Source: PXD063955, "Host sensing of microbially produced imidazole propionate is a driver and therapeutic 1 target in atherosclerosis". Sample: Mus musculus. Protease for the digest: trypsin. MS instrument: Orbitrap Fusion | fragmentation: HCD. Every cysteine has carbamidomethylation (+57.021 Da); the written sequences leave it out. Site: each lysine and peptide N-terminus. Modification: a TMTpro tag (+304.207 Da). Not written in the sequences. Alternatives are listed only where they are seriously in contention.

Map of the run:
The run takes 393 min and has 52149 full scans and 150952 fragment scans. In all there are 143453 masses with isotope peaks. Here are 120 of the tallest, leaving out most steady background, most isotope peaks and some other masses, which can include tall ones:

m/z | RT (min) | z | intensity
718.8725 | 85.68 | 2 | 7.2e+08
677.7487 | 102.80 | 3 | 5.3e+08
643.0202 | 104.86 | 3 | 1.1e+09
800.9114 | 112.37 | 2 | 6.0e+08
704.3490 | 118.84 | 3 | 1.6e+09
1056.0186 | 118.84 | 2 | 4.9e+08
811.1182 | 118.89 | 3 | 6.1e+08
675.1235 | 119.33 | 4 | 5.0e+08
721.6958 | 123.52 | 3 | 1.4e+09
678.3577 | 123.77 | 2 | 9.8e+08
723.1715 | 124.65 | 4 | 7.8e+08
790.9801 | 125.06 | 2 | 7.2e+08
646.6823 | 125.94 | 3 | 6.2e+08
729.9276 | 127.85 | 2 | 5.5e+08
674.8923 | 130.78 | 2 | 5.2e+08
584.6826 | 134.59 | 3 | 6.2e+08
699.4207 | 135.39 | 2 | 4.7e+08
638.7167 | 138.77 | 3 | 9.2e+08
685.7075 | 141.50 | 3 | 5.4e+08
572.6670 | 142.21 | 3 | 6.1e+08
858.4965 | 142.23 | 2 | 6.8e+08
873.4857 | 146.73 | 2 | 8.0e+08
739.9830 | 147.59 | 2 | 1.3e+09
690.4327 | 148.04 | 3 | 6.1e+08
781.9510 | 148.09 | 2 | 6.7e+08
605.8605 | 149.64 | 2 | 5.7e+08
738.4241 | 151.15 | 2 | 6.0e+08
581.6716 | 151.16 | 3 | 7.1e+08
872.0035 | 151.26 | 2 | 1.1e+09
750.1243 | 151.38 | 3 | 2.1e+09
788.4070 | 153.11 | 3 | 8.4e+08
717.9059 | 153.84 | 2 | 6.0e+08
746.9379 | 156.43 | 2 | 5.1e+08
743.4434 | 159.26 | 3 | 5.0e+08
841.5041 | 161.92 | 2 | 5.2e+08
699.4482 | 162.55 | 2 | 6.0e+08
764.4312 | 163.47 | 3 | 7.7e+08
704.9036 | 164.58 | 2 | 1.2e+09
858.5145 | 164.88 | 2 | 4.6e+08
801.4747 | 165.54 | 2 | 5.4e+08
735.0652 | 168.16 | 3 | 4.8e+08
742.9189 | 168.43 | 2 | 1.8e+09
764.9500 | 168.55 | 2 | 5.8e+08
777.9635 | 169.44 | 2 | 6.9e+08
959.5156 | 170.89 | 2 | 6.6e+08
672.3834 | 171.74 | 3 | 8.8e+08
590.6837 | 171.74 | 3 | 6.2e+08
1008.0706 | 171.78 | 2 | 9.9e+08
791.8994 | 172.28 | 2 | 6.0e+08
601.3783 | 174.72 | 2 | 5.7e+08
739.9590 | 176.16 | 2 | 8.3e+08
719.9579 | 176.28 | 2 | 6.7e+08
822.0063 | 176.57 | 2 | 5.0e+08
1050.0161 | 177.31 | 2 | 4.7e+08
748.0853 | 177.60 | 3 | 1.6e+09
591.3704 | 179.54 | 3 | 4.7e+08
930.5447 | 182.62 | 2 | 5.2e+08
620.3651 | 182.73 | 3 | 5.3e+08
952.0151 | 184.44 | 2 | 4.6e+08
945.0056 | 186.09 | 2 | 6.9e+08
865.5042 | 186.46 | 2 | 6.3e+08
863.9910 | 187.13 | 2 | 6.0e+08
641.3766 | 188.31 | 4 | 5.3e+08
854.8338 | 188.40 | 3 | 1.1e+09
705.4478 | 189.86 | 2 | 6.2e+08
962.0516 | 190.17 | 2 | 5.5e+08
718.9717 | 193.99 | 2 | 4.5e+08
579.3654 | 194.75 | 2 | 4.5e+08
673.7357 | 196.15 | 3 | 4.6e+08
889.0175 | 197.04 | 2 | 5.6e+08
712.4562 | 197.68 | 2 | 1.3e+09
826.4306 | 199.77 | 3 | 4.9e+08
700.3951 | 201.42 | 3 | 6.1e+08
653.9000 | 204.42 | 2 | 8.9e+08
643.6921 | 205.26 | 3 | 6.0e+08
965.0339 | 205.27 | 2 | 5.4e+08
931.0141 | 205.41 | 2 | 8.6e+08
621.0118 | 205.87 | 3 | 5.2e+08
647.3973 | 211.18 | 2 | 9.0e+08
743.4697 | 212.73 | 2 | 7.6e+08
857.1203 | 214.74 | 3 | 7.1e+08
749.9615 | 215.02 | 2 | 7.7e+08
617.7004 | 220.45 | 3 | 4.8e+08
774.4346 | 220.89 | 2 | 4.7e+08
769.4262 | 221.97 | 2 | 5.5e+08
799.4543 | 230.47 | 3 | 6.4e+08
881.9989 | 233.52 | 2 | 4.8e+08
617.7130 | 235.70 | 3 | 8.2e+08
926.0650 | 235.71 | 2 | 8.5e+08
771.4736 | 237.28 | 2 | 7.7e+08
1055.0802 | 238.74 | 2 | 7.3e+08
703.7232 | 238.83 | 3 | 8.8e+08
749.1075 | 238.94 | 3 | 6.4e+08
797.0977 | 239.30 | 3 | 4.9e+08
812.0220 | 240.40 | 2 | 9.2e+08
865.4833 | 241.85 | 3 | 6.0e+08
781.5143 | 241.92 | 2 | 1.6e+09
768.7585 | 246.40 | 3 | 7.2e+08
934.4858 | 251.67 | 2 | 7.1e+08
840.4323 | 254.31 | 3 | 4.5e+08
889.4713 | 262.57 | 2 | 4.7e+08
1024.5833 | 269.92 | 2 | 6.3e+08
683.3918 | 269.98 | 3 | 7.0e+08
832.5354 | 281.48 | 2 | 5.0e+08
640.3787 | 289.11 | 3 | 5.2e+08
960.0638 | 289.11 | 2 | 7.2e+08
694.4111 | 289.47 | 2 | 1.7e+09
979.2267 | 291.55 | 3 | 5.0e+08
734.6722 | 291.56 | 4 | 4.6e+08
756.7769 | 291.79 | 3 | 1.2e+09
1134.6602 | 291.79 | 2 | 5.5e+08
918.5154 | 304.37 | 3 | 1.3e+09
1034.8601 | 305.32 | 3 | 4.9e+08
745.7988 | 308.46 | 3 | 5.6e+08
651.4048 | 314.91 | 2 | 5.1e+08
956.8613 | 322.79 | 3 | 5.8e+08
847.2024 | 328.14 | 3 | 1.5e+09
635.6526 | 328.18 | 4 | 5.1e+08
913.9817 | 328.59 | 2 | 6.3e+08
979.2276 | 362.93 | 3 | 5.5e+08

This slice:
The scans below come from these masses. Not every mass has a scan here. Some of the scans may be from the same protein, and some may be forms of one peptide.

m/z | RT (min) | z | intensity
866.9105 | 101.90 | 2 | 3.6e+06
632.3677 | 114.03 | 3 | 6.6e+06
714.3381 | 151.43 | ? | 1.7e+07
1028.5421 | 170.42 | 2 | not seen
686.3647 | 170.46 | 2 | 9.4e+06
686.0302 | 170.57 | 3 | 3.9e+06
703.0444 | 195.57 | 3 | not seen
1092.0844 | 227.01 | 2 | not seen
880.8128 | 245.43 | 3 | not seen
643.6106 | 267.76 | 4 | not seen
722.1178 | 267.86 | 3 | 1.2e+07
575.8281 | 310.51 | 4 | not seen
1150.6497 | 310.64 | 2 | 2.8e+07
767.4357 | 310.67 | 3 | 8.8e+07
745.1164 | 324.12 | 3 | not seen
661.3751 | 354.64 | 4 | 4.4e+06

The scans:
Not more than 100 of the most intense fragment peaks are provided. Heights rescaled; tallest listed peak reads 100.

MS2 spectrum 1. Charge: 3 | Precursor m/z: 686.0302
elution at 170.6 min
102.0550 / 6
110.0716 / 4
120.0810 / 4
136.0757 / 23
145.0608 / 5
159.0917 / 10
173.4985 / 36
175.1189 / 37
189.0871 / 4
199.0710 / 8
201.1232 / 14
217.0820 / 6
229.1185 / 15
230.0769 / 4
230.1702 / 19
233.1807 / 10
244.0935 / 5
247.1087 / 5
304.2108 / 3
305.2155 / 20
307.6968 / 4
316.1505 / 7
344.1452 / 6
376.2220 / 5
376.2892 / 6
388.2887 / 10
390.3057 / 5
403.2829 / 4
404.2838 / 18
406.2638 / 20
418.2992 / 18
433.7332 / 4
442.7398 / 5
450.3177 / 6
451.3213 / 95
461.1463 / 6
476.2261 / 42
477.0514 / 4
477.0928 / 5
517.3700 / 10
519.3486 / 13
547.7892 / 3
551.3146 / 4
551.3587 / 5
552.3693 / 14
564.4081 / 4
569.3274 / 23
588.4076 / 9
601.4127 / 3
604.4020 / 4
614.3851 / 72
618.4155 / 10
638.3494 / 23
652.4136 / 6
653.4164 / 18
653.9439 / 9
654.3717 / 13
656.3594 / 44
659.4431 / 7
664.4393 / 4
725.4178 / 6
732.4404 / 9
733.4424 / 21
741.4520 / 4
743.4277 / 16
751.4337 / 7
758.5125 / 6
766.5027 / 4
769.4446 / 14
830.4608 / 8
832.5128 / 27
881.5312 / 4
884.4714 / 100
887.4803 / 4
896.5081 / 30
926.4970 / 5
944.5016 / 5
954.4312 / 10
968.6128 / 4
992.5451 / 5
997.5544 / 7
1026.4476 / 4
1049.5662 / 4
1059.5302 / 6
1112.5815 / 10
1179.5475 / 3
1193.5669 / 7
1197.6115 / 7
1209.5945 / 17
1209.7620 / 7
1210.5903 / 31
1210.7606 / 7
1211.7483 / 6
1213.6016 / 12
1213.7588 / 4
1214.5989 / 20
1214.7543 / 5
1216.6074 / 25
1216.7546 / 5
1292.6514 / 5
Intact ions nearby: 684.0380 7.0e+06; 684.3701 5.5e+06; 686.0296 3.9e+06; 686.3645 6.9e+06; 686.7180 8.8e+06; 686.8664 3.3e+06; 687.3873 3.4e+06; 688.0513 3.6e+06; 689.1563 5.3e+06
What each peak is: 451.3213 y1 +K; 614.3851 y2 +Y; 307.6968 y2^2; 743.4277 y3 +E; 830.4608 y4 +S; 887.4803 y5 +G; 944.5016 y6 +G; 1059.5302 y7 +D; 406.2638 b1 +T; 569.3274 b2 +Y; 656.3594 b3 +S; 769.4446 b4 +L; 884.4714 b5 +D; 997.5544 b6 +L; 1112.5815 b7 +D; 725.4178 y3-H2O; 926.4970 y6-H2O; 551.3146 b2-H2O; 638.3494 b3-H2O; 751.4337 b4-H2O; 741.4520 a4; 230.0769 internal DGG; 316.1505 internal SLD; 344.1452 internal DLD; 102.0550 imm. E; 136.0757 imm. Y; 305.2155 tag ion
Matches:
1) TYSLDLDGGSEYK | 0.99

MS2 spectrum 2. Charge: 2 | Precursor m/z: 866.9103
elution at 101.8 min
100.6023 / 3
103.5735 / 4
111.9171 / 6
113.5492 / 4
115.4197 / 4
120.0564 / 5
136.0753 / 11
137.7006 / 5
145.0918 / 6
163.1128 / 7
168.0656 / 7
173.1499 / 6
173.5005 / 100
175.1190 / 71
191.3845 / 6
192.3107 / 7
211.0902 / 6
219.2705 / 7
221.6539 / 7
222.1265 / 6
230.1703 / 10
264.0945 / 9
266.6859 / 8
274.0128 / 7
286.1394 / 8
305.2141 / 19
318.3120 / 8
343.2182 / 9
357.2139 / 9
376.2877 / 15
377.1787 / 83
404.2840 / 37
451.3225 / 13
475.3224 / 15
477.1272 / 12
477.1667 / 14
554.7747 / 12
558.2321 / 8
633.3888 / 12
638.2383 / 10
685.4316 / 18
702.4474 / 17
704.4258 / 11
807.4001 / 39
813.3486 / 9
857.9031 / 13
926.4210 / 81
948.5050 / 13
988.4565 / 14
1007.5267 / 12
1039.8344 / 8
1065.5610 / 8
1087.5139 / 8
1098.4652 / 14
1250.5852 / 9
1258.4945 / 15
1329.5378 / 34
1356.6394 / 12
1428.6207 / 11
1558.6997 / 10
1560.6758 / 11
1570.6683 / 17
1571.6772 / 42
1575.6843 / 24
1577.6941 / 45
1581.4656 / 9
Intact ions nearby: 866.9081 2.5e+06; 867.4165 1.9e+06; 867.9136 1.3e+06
What each peak is: 175.1190 y1 +R; 377.1787 y3 +SD; 813.3486 y7; 926.4210 y8 +L; 1098.4652 y10 +GD; 1258.4945 y11 +C; 1329.5378 y12 +A; 404.2840 b1 +V; 475.3224 b2 +A; 807.4001 b5 +CGD; 1007.5267 b7 +LS; 1356.6394 b10 +AYD; 1558.6997 b12 +SD; 638.2383 y5-NH3; 376.2877 a1; 857.9031 p-H2O^2; 286.1394 internal GDL; 136.0753 imm. Y; 305.2141 tag ion
Matches:
1) VACGDLSAYDSDR | 0.99

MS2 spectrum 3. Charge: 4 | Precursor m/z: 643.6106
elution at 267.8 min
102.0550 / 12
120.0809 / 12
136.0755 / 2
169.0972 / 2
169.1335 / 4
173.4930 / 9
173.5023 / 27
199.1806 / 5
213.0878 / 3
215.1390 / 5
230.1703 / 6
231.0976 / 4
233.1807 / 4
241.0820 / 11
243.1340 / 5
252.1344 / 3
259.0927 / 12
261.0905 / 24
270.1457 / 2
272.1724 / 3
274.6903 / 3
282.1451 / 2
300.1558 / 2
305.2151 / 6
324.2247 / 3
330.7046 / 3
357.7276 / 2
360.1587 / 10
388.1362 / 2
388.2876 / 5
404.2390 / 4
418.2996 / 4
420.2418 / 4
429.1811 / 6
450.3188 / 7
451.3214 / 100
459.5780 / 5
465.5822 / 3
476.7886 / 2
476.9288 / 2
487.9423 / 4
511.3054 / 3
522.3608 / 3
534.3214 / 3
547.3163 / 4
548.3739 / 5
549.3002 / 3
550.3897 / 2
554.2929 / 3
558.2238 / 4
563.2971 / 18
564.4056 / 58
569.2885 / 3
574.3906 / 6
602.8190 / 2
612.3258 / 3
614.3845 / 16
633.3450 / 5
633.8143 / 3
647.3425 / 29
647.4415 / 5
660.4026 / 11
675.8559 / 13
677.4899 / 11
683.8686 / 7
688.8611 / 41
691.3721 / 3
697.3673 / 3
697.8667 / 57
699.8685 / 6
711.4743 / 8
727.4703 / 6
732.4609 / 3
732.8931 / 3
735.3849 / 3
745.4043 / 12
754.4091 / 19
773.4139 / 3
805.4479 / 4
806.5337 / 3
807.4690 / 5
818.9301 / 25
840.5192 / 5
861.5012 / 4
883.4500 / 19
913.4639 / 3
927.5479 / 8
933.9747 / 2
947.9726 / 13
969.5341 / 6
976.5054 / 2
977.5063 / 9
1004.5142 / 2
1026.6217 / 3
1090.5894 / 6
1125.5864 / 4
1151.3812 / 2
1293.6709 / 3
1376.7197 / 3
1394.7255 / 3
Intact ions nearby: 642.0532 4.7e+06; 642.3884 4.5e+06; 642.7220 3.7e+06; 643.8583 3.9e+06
What each peak is: 451.3214 y1 +K; 564.4056 y2 +I; 677.4899 y3 +L; 806.5337 y4 +E; 420.2418 b1 +D; 691.3721 b3 +RD; 1125.5864 b7; 563.2971 b7^2; 1293.6709 b9 +PA; 647.3425 b9^2; 1394.7255 b10 +T; 697.8667 b10^2; 754.4091 b11^2 +I; 818.9301 b12^2 +E; 883.4500 b13^2 +E; 947.9726 b14^2 +E; 1004.5142 b15^2 +L; 773.4139 b4-NH3; 554.2929 b7-H2O^2; 602.8190 b8-H2O^2; 1376.7197 b10-H2O; 688.8611 b10-H2O^2; 745.4043 b11-H2O^2; 169.0972 internal PA; 215.1390 internal TI; 231.0976 internal EE-CO; 241.0820 internal EE-H2O; 243.1340 internal IE; 252.1344 internal PAT-H2O; 259.0927 internal EE; 270.1457 internal PAT; 388.1362 internal EEE; 102.0550 imm. E; 120.0809 imm. F; 305.2151 tag ion
Matches:
1) DRDVTFSPATIEEELIK | 0.99

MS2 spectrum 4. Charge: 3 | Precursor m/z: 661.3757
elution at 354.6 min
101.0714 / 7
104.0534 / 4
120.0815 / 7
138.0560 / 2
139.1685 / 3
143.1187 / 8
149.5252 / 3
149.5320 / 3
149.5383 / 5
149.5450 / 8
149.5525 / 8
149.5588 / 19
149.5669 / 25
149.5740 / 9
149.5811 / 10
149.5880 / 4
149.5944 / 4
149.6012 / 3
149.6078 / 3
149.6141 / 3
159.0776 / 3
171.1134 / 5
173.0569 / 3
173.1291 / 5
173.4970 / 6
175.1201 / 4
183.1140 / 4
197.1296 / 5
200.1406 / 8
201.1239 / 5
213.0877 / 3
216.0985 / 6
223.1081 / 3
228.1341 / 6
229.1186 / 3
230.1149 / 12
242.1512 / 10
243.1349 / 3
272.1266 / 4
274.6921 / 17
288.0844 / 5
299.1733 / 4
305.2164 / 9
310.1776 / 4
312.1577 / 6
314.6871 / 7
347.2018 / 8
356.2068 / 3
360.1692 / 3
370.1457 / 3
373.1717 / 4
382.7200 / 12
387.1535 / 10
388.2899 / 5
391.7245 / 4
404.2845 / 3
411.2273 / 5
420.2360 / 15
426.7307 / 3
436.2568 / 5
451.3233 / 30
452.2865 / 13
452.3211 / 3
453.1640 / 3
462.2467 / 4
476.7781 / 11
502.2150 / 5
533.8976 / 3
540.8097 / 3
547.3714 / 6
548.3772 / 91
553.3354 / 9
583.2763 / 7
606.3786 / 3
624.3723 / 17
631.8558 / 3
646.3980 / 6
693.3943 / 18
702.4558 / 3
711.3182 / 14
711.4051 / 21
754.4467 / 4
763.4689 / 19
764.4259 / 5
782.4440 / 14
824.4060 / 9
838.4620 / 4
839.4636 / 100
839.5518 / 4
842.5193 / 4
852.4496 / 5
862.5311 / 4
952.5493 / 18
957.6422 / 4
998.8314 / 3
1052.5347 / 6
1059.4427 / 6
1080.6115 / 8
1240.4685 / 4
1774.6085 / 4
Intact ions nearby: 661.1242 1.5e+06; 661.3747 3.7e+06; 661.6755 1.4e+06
What each peak is: none
Matches: unidentified

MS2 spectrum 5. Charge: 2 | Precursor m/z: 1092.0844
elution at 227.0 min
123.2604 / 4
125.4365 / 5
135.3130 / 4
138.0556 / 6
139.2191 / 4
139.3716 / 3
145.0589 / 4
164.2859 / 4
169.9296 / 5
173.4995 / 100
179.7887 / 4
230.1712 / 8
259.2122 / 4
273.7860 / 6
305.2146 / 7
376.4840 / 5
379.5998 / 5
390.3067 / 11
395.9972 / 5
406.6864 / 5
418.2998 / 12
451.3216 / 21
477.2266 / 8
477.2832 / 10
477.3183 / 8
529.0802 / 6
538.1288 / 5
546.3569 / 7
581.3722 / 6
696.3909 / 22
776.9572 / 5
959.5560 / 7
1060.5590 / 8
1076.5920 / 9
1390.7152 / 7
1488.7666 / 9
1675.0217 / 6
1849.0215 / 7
What each peak is: 451.3216 y1 +K; 1076.5920 y6; 1390.7152 y9 +GQE; 418.2998 b1 +L; 581.3722 b2 +Y; 696.3909 b3 +D; 390.3067 a1; 305.2146 tag ion
Matches:
1) LYDPGQEYSEFVK | 0.99

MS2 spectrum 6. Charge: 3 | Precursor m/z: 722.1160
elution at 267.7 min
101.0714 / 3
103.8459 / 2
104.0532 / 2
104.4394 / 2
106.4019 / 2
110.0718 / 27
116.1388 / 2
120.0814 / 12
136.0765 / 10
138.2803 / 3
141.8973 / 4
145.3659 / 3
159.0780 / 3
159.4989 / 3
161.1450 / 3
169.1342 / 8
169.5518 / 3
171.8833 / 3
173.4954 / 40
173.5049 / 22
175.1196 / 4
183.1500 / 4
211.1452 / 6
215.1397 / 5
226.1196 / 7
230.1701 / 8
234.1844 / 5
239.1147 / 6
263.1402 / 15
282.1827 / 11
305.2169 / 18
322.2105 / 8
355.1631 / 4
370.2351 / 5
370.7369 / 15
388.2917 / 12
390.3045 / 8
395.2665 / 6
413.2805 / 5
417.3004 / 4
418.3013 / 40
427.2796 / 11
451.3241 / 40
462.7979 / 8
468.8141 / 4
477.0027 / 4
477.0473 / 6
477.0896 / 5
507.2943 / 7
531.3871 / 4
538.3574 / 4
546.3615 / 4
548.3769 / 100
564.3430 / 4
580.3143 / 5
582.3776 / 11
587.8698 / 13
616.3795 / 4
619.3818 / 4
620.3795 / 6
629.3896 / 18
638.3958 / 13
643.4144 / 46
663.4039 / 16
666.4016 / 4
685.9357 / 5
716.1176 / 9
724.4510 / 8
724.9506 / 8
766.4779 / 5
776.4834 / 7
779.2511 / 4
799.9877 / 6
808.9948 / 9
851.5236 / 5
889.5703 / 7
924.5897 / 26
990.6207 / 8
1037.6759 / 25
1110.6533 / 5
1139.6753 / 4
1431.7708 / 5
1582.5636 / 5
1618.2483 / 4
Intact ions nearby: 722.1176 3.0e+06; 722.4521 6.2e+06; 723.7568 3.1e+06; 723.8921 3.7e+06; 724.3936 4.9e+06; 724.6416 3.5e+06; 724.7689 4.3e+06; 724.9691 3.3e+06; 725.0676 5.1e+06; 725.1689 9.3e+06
What each peak is: 451.3241 y1 +K; 548.3769 y2 +P; 663.4039 y3 +D; 776.4834 y4 +L; 889.5703 y5 +L; 990.6207 y6 +T; 564.3430 y7^2 +H; 418.3013 b1 +L; 643.4144 b3 +PQ; 924.5897 b6 +PLA; 1037.6759 b7 +I; 587.8698 b8^2 +H; 638.3958 b9^2 +T; 808.9948 b12^2 +LLD; 1110.6533 y7-NH3; 629.3896 b9-H2O^2; 685.9357 b10-H2O^2; 799.9877 b12-H2O^2; 390.3045 a1; 716.1176 p-H2O^3; 183.1500 internal PL-CO; 211.1452 internal PL; 215.1397 internal TL; 226.1196 internal PQ; 239.1147 internal HT; 282.1827 internal PLA; 395.2665 internal PLAI; 507.2943 internal PQPLA; 620.3795 internal PQPLAI; 101.0714 imm. Q; 110.0718 imm. H; 305.2169 tag ion
Matches:
1) LPQPLAIHTLLDPK | 0.99

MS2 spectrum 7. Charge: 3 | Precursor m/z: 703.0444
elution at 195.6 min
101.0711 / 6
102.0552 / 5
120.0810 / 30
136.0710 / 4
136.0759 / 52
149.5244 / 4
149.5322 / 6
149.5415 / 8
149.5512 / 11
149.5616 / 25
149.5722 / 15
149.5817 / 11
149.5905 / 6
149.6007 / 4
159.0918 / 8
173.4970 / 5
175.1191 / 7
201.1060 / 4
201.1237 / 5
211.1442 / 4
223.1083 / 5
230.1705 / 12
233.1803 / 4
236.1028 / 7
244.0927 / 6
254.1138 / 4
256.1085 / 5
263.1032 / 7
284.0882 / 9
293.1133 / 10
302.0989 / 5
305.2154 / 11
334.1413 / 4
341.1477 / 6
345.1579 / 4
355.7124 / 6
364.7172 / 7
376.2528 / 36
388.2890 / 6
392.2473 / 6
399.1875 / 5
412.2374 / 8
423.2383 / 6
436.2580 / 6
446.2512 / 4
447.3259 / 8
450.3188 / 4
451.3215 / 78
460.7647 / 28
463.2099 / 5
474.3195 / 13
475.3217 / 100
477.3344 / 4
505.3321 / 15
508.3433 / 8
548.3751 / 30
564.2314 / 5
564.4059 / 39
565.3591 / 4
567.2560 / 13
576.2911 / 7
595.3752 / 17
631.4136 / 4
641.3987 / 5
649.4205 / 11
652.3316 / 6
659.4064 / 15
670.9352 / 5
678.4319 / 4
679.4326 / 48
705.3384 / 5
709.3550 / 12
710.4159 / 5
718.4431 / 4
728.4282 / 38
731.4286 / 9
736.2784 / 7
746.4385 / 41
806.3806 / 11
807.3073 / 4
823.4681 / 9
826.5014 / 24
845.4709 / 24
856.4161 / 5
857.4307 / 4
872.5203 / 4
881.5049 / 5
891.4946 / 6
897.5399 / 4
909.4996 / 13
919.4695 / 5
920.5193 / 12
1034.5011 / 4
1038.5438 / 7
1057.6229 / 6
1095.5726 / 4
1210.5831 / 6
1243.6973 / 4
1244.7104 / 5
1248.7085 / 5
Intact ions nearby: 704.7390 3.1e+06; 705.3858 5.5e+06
What each peak is: 451.3215 y1 +K; 564.4059 y2 +L; 679.4326 y3 +D; 826.5014 y4 +F; 897.5399 y5 +A; 376.2528 b1 +A; 475.3217 b2 +V; 659.4064 b4 +PS; 746.4385 b5 +S; 909.4996 b6 +Y; 1038.5438 b7 +E; 1095.5726 b8 +G; 1210.5831 b9 +D; 857.4307 y13-H2O^2; 641.3987 b4-H2O; 728.4282 b5-H2O; 891.4946 b6-H2O; 447.3259 a2; 631.4136 a4; 718.4431 a5; 881.5049 a6; 244.0927 internal GDA; 263.1032 internal FD; 284.0882 internal EGD-H2O; 293.1133 internal YE; 302.0989 internal EGD; 334.1413 internal DAF; 564.2314 internal PSSYE; 102.0552 imm. E; 120.0810 imm. F; 136.0759 imm. Y; 305.2154 tag ion
Matches:
1) AVPSSYEGDAFDLK | 0.99

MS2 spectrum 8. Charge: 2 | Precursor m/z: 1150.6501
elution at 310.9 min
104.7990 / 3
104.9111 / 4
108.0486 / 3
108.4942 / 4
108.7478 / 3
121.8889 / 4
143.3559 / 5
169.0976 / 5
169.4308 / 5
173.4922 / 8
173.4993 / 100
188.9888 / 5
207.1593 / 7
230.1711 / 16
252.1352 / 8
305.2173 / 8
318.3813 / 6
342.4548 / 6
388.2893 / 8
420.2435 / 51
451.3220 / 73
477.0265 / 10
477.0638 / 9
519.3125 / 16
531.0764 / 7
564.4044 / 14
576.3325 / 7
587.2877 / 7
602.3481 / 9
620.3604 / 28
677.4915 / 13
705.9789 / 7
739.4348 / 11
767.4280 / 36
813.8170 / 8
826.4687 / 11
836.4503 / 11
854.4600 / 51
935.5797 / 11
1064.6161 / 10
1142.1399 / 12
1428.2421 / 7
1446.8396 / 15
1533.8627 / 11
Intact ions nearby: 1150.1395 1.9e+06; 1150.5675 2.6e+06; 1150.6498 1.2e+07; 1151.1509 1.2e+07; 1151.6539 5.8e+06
Relative to scan 3, this peptide measures about 271.13 Da lighter. Recurring here: scan 3's b1, y1, y2 and y3. Shifted by that mass: that scan's b7 to 854.4600 (b5 here).
What each peak is: 451.3220 y1 +K; 564.4044 y2 +I; 677.4915 y3 +L; 935.5797 y5 +EE; 1064.6161 y6 +E; 1446.8396 y10; 1533.8627 y11 +S; 420.2435 b1 +D; 519.3125 b2 +V; 620.3604 b3 +T; 767.4280 b4 +F; 854.4600 b5 +S; 602.3481 b3-H2O; 836.4503 b5-H2O; 739.4348 a4; 826.4687 a5; 1142.1399 p-NH3^2; 169.0976 internal PA; 305.2173 tag ion
Matches:
1) DVTFSPATIEEELIK | 0.99

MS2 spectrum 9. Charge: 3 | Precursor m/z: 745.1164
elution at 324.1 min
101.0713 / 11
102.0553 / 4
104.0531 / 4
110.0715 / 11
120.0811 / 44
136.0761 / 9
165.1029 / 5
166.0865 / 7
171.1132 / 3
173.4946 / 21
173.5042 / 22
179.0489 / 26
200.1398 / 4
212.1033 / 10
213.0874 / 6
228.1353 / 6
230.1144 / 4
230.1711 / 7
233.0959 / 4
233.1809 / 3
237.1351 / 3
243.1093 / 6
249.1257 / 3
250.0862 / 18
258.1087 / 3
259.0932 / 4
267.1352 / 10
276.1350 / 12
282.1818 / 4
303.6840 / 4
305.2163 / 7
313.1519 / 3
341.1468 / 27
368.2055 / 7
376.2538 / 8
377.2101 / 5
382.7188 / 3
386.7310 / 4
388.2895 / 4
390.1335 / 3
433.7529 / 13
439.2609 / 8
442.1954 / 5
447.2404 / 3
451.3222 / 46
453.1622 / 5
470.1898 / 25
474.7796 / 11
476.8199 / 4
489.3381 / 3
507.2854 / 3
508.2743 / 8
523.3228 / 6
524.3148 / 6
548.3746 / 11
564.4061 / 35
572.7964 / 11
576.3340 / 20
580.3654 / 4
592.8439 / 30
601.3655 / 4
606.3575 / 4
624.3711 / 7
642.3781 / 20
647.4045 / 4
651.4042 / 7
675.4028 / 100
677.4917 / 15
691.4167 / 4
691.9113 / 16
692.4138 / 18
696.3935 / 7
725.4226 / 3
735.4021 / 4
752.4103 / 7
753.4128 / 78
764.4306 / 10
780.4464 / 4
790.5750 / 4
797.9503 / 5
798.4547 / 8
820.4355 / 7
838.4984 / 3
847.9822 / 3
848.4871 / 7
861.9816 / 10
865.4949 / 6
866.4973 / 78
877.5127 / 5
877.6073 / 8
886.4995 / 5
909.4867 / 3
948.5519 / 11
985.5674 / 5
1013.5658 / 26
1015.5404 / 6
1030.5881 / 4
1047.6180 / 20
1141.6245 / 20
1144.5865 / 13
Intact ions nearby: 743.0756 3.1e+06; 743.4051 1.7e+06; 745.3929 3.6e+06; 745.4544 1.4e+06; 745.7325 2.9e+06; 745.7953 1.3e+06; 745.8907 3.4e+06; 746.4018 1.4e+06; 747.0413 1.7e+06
What each peak is: 451.3222 y1 +K; 564.4061 y2 +L; 677.4917 y3 +L; 790.5750 y4 +L; 877.6073 y5 +S; 376.2538 b1 +A; 576.3340 b3 +AE; 675.4028 b4 +V; 886.4995 b6 +PN; 1015.5404 b7 +E; 1144.5865 b8 +E; 647.4045 a4; 341.1468 internal PNE; 470.1898 internal PNEE; 102.0553 imm. E; 305.2163 tag ion
Matches:
1) AAEVPNEELVSLLLK | 0.99

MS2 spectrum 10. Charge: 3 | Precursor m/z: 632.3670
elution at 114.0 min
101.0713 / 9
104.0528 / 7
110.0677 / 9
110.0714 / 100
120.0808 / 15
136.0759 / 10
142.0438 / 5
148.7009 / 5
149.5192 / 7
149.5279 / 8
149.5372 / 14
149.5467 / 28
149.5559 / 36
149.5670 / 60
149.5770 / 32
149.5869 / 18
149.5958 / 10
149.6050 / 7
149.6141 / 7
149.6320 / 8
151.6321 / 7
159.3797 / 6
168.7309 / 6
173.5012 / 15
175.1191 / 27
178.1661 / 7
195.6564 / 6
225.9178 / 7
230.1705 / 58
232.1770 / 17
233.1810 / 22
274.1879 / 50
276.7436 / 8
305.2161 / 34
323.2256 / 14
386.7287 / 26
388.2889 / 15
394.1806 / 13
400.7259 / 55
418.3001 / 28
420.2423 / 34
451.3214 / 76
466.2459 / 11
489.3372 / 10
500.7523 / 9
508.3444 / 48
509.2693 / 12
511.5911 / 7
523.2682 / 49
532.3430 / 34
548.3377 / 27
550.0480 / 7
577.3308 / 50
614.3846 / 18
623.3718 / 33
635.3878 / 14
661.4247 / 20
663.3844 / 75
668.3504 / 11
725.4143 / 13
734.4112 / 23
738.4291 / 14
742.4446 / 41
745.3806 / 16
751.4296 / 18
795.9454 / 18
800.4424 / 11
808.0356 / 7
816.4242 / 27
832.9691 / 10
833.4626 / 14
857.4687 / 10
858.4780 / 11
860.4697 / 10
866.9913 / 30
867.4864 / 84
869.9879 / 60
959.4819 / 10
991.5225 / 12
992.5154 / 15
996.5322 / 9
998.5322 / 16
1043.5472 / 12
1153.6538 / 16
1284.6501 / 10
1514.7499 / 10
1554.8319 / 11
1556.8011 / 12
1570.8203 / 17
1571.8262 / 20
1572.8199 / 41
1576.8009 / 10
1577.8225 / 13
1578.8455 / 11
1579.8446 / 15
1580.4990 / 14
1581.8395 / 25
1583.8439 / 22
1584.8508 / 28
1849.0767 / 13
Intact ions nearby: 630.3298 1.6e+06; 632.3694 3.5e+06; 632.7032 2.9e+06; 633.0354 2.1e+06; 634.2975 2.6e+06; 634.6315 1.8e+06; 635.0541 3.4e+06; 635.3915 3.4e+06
What each peak is: 451.3214 y1 +K; 614.3846 y2 +Y; 742.4446 y3 +Q; 857.4687 y4 +D; 1043.5472 y5 +W; 738.4291 y6^2 +K; 420.2423 b1 +D; 1153.6538 b4 +KWD; 577.3308 b4^2; 725.4143 y3-NH3; 101.0713 imm. Q; 136.0759 imm. Y; 305.2161 tag ion; 858.4780 y4 13C
Matches:
1) DKWDQYK | 0.90

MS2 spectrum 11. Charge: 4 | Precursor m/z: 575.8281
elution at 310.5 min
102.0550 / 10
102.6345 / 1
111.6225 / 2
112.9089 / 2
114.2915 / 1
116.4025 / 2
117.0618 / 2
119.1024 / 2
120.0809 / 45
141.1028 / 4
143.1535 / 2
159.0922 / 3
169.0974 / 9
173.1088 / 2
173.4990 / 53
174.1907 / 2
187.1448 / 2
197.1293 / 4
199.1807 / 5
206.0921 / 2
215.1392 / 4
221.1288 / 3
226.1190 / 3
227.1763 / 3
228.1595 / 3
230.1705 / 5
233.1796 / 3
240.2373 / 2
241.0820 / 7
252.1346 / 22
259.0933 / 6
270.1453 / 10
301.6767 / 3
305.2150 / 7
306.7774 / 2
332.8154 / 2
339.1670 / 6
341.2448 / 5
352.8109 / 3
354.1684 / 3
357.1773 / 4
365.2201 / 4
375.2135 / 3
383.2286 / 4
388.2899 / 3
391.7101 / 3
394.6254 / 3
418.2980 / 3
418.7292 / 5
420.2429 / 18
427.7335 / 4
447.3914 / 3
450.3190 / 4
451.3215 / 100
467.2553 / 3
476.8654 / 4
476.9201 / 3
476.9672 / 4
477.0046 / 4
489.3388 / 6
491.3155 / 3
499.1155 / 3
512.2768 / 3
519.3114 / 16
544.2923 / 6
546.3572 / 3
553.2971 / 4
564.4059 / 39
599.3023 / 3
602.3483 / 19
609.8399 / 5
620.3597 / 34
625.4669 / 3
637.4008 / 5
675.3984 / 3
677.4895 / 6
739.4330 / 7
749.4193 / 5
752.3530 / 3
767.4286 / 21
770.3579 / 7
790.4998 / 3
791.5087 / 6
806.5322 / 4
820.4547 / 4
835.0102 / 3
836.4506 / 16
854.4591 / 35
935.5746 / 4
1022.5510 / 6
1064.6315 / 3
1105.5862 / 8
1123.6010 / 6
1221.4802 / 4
Same neutral mass as scan 8, in a different charge state and at about the same time. Recurring here: that scan's b2, b3, b4, b5, y1, y2, y3 and y5.
What each peak is: 451.3215 y1 +K; 564.4059 y2 +I; 677.4895 y3 +L; 806.5322 y4 +E; 935.5746 y5 +E; 675.3984 y9^2; 420.2429 b1 +D; 519.3114 b2 +V; 620.3597 b3 +T; 767.4286 b4 +F; 854.4591 b5 +S; 1022.5510 b7 +PA; 1123.6010 b8 +T; 602.3483 b3-H2O; 749.4193 b4-H2O; 836.4506 b5-H2O; 1105.5862 b8-H2O; 491.3155 a2; 739.4330 a4; 141.1028 internal PA-CO; 169.0974 internal PA; 187.1448 internal TI-CO; 197.1293 internal TI-H2O; 199.1807 internal LI-CO; 215.1392 internal TI; 227.1763 internal LI; 241.0820 internal EE-H2O; 252.1346 internal PAT-H2O; 259.0933 internal EE; 270.1453 internal PAT; 357.1773 internal SPAT; 383.2286 internal PATI; 512.2768 internal PATIE; 102.0550 imm. E; 120.0809 imm. F; 305.2150 tag ion
Matches:
1) DVTFSPATIEEELIK | 0.99

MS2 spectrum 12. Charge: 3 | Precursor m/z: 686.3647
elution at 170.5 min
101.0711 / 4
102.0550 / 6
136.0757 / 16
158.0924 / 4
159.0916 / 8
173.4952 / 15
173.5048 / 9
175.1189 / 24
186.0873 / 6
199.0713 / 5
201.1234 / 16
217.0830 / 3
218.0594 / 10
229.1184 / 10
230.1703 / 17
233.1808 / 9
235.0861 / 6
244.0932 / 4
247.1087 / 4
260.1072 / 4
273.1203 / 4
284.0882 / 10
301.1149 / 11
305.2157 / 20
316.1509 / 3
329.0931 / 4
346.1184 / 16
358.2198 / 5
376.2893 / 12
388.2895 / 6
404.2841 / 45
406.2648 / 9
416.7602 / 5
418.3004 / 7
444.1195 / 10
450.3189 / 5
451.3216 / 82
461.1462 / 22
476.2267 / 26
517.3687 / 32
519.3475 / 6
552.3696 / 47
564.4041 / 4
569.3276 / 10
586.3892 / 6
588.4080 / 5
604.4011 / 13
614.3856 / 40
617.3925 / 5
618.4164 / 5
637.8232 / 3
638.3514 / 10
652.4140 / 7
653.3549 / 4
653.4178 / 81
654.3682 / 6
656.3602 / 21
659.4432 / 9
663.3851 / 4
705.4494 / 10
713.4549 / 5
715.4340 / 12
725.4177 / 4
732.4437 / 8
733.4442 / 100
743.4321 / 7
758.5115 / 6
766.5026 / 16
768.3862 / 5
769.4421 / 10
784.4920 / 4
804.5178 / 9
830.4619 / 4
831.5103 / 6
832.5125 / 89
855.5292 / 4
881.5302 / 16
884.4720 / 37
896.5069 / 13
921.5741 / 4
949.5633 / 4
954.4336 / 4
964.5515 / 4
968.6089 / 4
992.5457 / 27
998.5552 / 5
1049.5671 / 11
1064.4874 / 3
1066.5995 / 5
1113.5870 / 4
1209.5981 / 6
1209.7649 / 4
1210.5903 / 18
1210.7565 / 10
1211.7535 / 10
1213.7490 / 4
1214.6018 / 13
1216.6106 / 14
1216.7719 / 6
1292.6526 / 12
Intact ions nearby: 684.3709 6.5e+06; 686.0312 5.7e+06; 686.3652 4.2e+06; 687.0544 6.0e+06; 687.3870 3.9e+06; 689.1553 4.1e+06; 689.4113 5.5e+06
What each peak is: 451.3216 y1 +K; 614.3856 y2 +Y; 743.4321 y3 +E; 830.4619 y4 +S; 406.2648 b1 +T; 569.3276 b2 +Y; 656.3602 b3 +S; 769.4421 b4 +L; 884.4720 b5 +D; 725.4177 y3-H2O; 638.3514 b3-H2O; 102.0550 imm. E; 136.0757 imm. Y; 305.2157 tag ion
Matches:
1) TYSLDLDGGSEYK picked at isotope +1 | 0.99

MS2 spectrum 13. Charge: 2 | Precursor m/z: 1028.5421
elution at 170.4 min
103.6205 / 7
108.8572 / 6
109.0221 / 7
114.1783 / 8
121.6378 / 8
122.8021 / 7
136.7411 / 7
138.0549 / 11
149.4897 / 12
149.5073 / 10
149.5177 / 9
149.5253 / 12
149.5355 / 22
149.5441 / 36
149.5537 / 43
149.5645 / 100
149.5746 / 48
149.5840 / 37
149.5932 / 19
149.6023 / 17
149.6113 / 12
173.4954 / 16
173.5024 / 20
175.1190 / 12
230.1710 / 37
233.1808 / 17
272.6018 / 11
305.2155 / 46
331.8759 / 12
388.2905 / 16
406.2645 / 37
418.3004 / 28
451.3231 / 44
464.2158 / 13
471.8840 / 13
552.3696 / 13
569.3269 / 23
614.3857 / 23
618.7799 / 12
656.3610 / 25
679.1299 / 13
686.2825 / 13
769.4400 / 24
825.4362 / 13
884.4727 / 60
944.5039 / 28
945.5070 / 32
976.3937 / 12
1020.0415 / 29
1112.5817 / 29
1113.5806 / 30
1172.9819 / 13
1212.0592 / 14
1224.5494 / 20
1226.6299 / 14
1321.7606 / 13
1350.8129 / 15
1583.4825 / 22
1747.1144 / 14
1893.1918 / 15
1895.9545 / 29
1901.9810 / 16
The same neutral mass as scan 1, at another charge and at about the same time. Recurring here: that scan's b2, b3, b4, b5, b7, y1, y2 and y6.
What each peak is: 451.3231 y1 +K; 614.3857 y2 +Y; 944.5039 y6; 406.2645 b1 +T; 569.3269 b2 +Y; 656.3610 b3 +S; 769.4400 b4 +L; 884.4727 b5 +D; 1112.5817 b7 +LD; 1226.6299 b9 +GG; 1020.0415 p-NH3^2; 305.2155 tag ion; 945.5070 y6 13C; 1113.5806 b7 13C
Matches:
1) TYSLDLDGGSEYK | 0.99

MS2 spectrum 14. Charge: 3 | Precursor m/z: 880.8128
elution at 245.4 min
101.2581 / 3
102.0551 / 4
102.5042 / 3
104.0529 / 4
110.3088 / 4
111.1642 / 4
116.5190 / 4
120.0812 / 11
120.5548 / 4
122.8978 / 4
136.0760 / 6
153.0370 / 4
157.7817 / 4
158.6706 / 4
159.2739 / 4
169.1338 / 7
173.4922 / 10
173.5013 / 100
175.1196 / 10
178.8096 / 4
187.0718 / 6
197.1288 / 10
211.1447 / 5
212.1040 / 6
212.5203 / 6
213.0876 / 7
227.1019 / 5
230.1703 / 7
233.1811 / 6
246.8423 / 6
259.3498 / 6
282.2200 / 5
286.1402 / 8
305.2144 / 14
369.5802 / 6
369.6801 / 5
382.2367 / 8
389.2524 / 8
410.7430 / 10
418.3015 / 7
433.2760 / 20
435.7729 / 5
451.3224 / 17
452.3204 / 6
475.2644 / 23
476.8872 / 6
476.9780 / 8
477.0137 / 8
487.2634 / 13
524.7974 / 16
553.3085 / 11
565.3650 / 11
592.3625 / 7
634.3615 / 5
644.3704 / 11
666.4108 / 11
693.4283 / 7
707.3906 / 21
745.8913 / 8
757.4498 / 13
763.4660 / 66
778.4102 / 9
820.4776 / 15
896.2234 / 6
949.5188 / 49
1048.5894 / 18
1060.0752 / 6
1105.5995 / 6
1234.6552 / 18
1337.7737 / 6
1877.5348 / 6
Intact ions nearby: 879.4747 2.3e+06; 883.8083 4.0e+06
What each peak is: 451.3224 y1 +K; 565.3650 y2 +N; 666.4108 y3 +T; 763.4660 y4 +P; 382.2367 y4^2; 592.3625 b3 +SSL; 707.3906 b4 +D; 820.4776 b5 +L; 949.5188 b6 +E; 1048.5894 b7 +V; 1105.5995 b8 +G; 1234.6552 b9 +E; 286.1402 internal EVG; 102.0551 imm. E; 305.2144 tag ion
Matches:
1) SSLDLEVGEIASDGSIPTNK | 0.99

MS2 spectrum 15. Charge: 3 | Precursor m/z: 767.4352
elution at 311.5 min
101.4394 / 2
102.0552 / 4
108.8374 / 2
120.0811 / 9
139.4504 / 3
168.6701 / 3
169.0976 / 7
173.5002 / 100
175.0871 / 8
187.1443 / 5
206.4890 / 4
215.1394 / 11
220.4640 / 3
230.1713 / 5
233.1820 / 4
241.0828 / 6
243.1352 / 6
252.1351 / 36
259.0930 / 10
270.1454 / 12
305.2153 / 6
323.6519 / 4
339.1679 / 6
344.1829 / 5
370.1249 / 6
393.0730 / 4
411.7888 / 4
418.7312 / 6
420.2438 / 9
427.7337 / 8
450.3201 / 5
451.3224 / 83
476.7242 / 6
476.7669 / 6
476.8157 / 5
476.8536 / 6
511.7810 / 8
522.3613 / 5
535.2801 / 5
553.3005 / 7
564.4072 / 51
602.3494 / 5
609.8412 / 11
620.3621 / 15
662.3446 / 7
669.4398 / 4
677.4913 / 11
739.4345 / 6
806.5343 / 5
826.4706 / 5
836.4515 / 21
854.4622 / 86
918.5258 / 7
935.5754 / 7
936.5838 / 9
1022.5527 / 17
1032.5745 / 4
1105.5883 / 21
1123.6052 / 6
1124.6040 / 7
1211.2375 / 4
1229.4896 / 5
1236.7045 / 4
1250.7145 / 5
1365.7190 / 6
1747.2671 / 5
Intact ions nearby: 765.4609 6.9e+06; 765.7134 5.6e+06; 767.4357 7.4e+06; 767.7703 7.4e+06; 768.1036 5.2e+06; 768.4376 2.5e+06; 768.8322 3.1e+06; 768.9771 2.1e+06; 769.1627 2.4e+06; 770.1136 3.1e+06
Same neutral mass as scan 11, in a different charge state. The peaks in common include that scan's b5, b7, b8, y1, y2, y3, y4 and y5.
What each peak is: 451.3224 y1 +K; 564.4072 y2 +I; 677.4913 y3 +L; 806.5343 y4 +E; 935.5754 y5 +E; 420.2438 b1 +D; 620.3621 b3 +VT; 854.4622 b5 +FS; 1022.5527 b7 +PA; 1123.6052 b8 +T; 1365.7190 b10 +IE; 602.3494 b3-H2O; 836.4515 b5-H2O; 1105.5883 b8-H2O; 826.4706 a5; 169.0976 internal PA; 187.1443 internal TI-CO; 215.1394 internal TI; 241.0828 internal EE-H2O; 243.1352 internal IE; 252.1351 internal PAT-H2O; 259.0930 internal EE; 270.1454 internal PAT; 344.1829 internal TIE; 102.0552 imm. E; 120.0811 imm. F; 305.2153 tag ion; 1124.6040 b8 13C
Matches:
1) DVTFSPATIEEELIK | 0.99

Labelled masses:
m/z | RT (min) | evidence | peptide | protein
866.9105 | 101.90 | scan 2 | VACGDLSAYDSDR | Ftsj1
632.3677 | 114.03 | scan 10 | DKWDQYK | Cherp
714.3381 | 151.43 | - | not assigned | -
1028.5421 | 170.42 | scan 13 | TYSLDLDGGSEYK | Ftsj1
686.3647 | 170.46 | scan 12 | TYSLDLDGGSEYK picked at isotope +1 | Ftsj1
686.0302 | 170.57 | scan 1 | TYSLDLDGGSEYK | Ftsj1
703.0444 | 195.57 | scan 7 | AVPSSYEGDAFDLK | Vps13c
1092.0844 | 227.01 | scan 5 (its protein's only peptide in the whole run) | LYDPGQEYSEFVK | Arhgap29 (rests on one peptide)
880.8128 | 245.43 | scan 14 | SSLDLEVGEIASDGSIPTNK | Vps13c
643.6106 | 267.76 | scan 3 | DRDVTFSPATIEEELIK | Manf
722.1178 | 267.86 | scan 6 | LPQPLAIHTLLDPK | Ftsj1
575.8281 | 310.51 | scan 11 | DVTFSPATIEEELIK | Manf
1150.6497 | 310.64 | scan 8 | DVTFSPATIEEELIK | Manf
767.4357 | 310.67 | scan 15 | DVTFSPATIEEELIK | Manf
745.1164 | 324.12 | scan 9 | AAEVPNEELVSLLLK | Vps13c
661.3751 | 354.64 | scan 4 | not assigned | -

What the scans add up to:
- Scans 1, 2, 6, 12 and 13: 3 peptides of tRNA (cytidine(32)/guanosine(34)-2'-O)-methyltransferase (Ftsj1, Q8CBC7). These scans cover residues 236-261 and 303-316 of its 324 residues.
- Scans 3, 8, 11 and 15: 2 peptides of Mesencephalic astrocyte-derived neurotrophic factor (Manf, Q9CXI5). These scans cover residues 43-59 of its 179 residues.
- Scans 7, 9 and 14: 3 peptides of Intermembrane lipid transfer protein VPS13C (Vps13c, Q8BX70). These scans cover residues 899-913, 1584-1597 and 2873-2892 of its 3748 residues.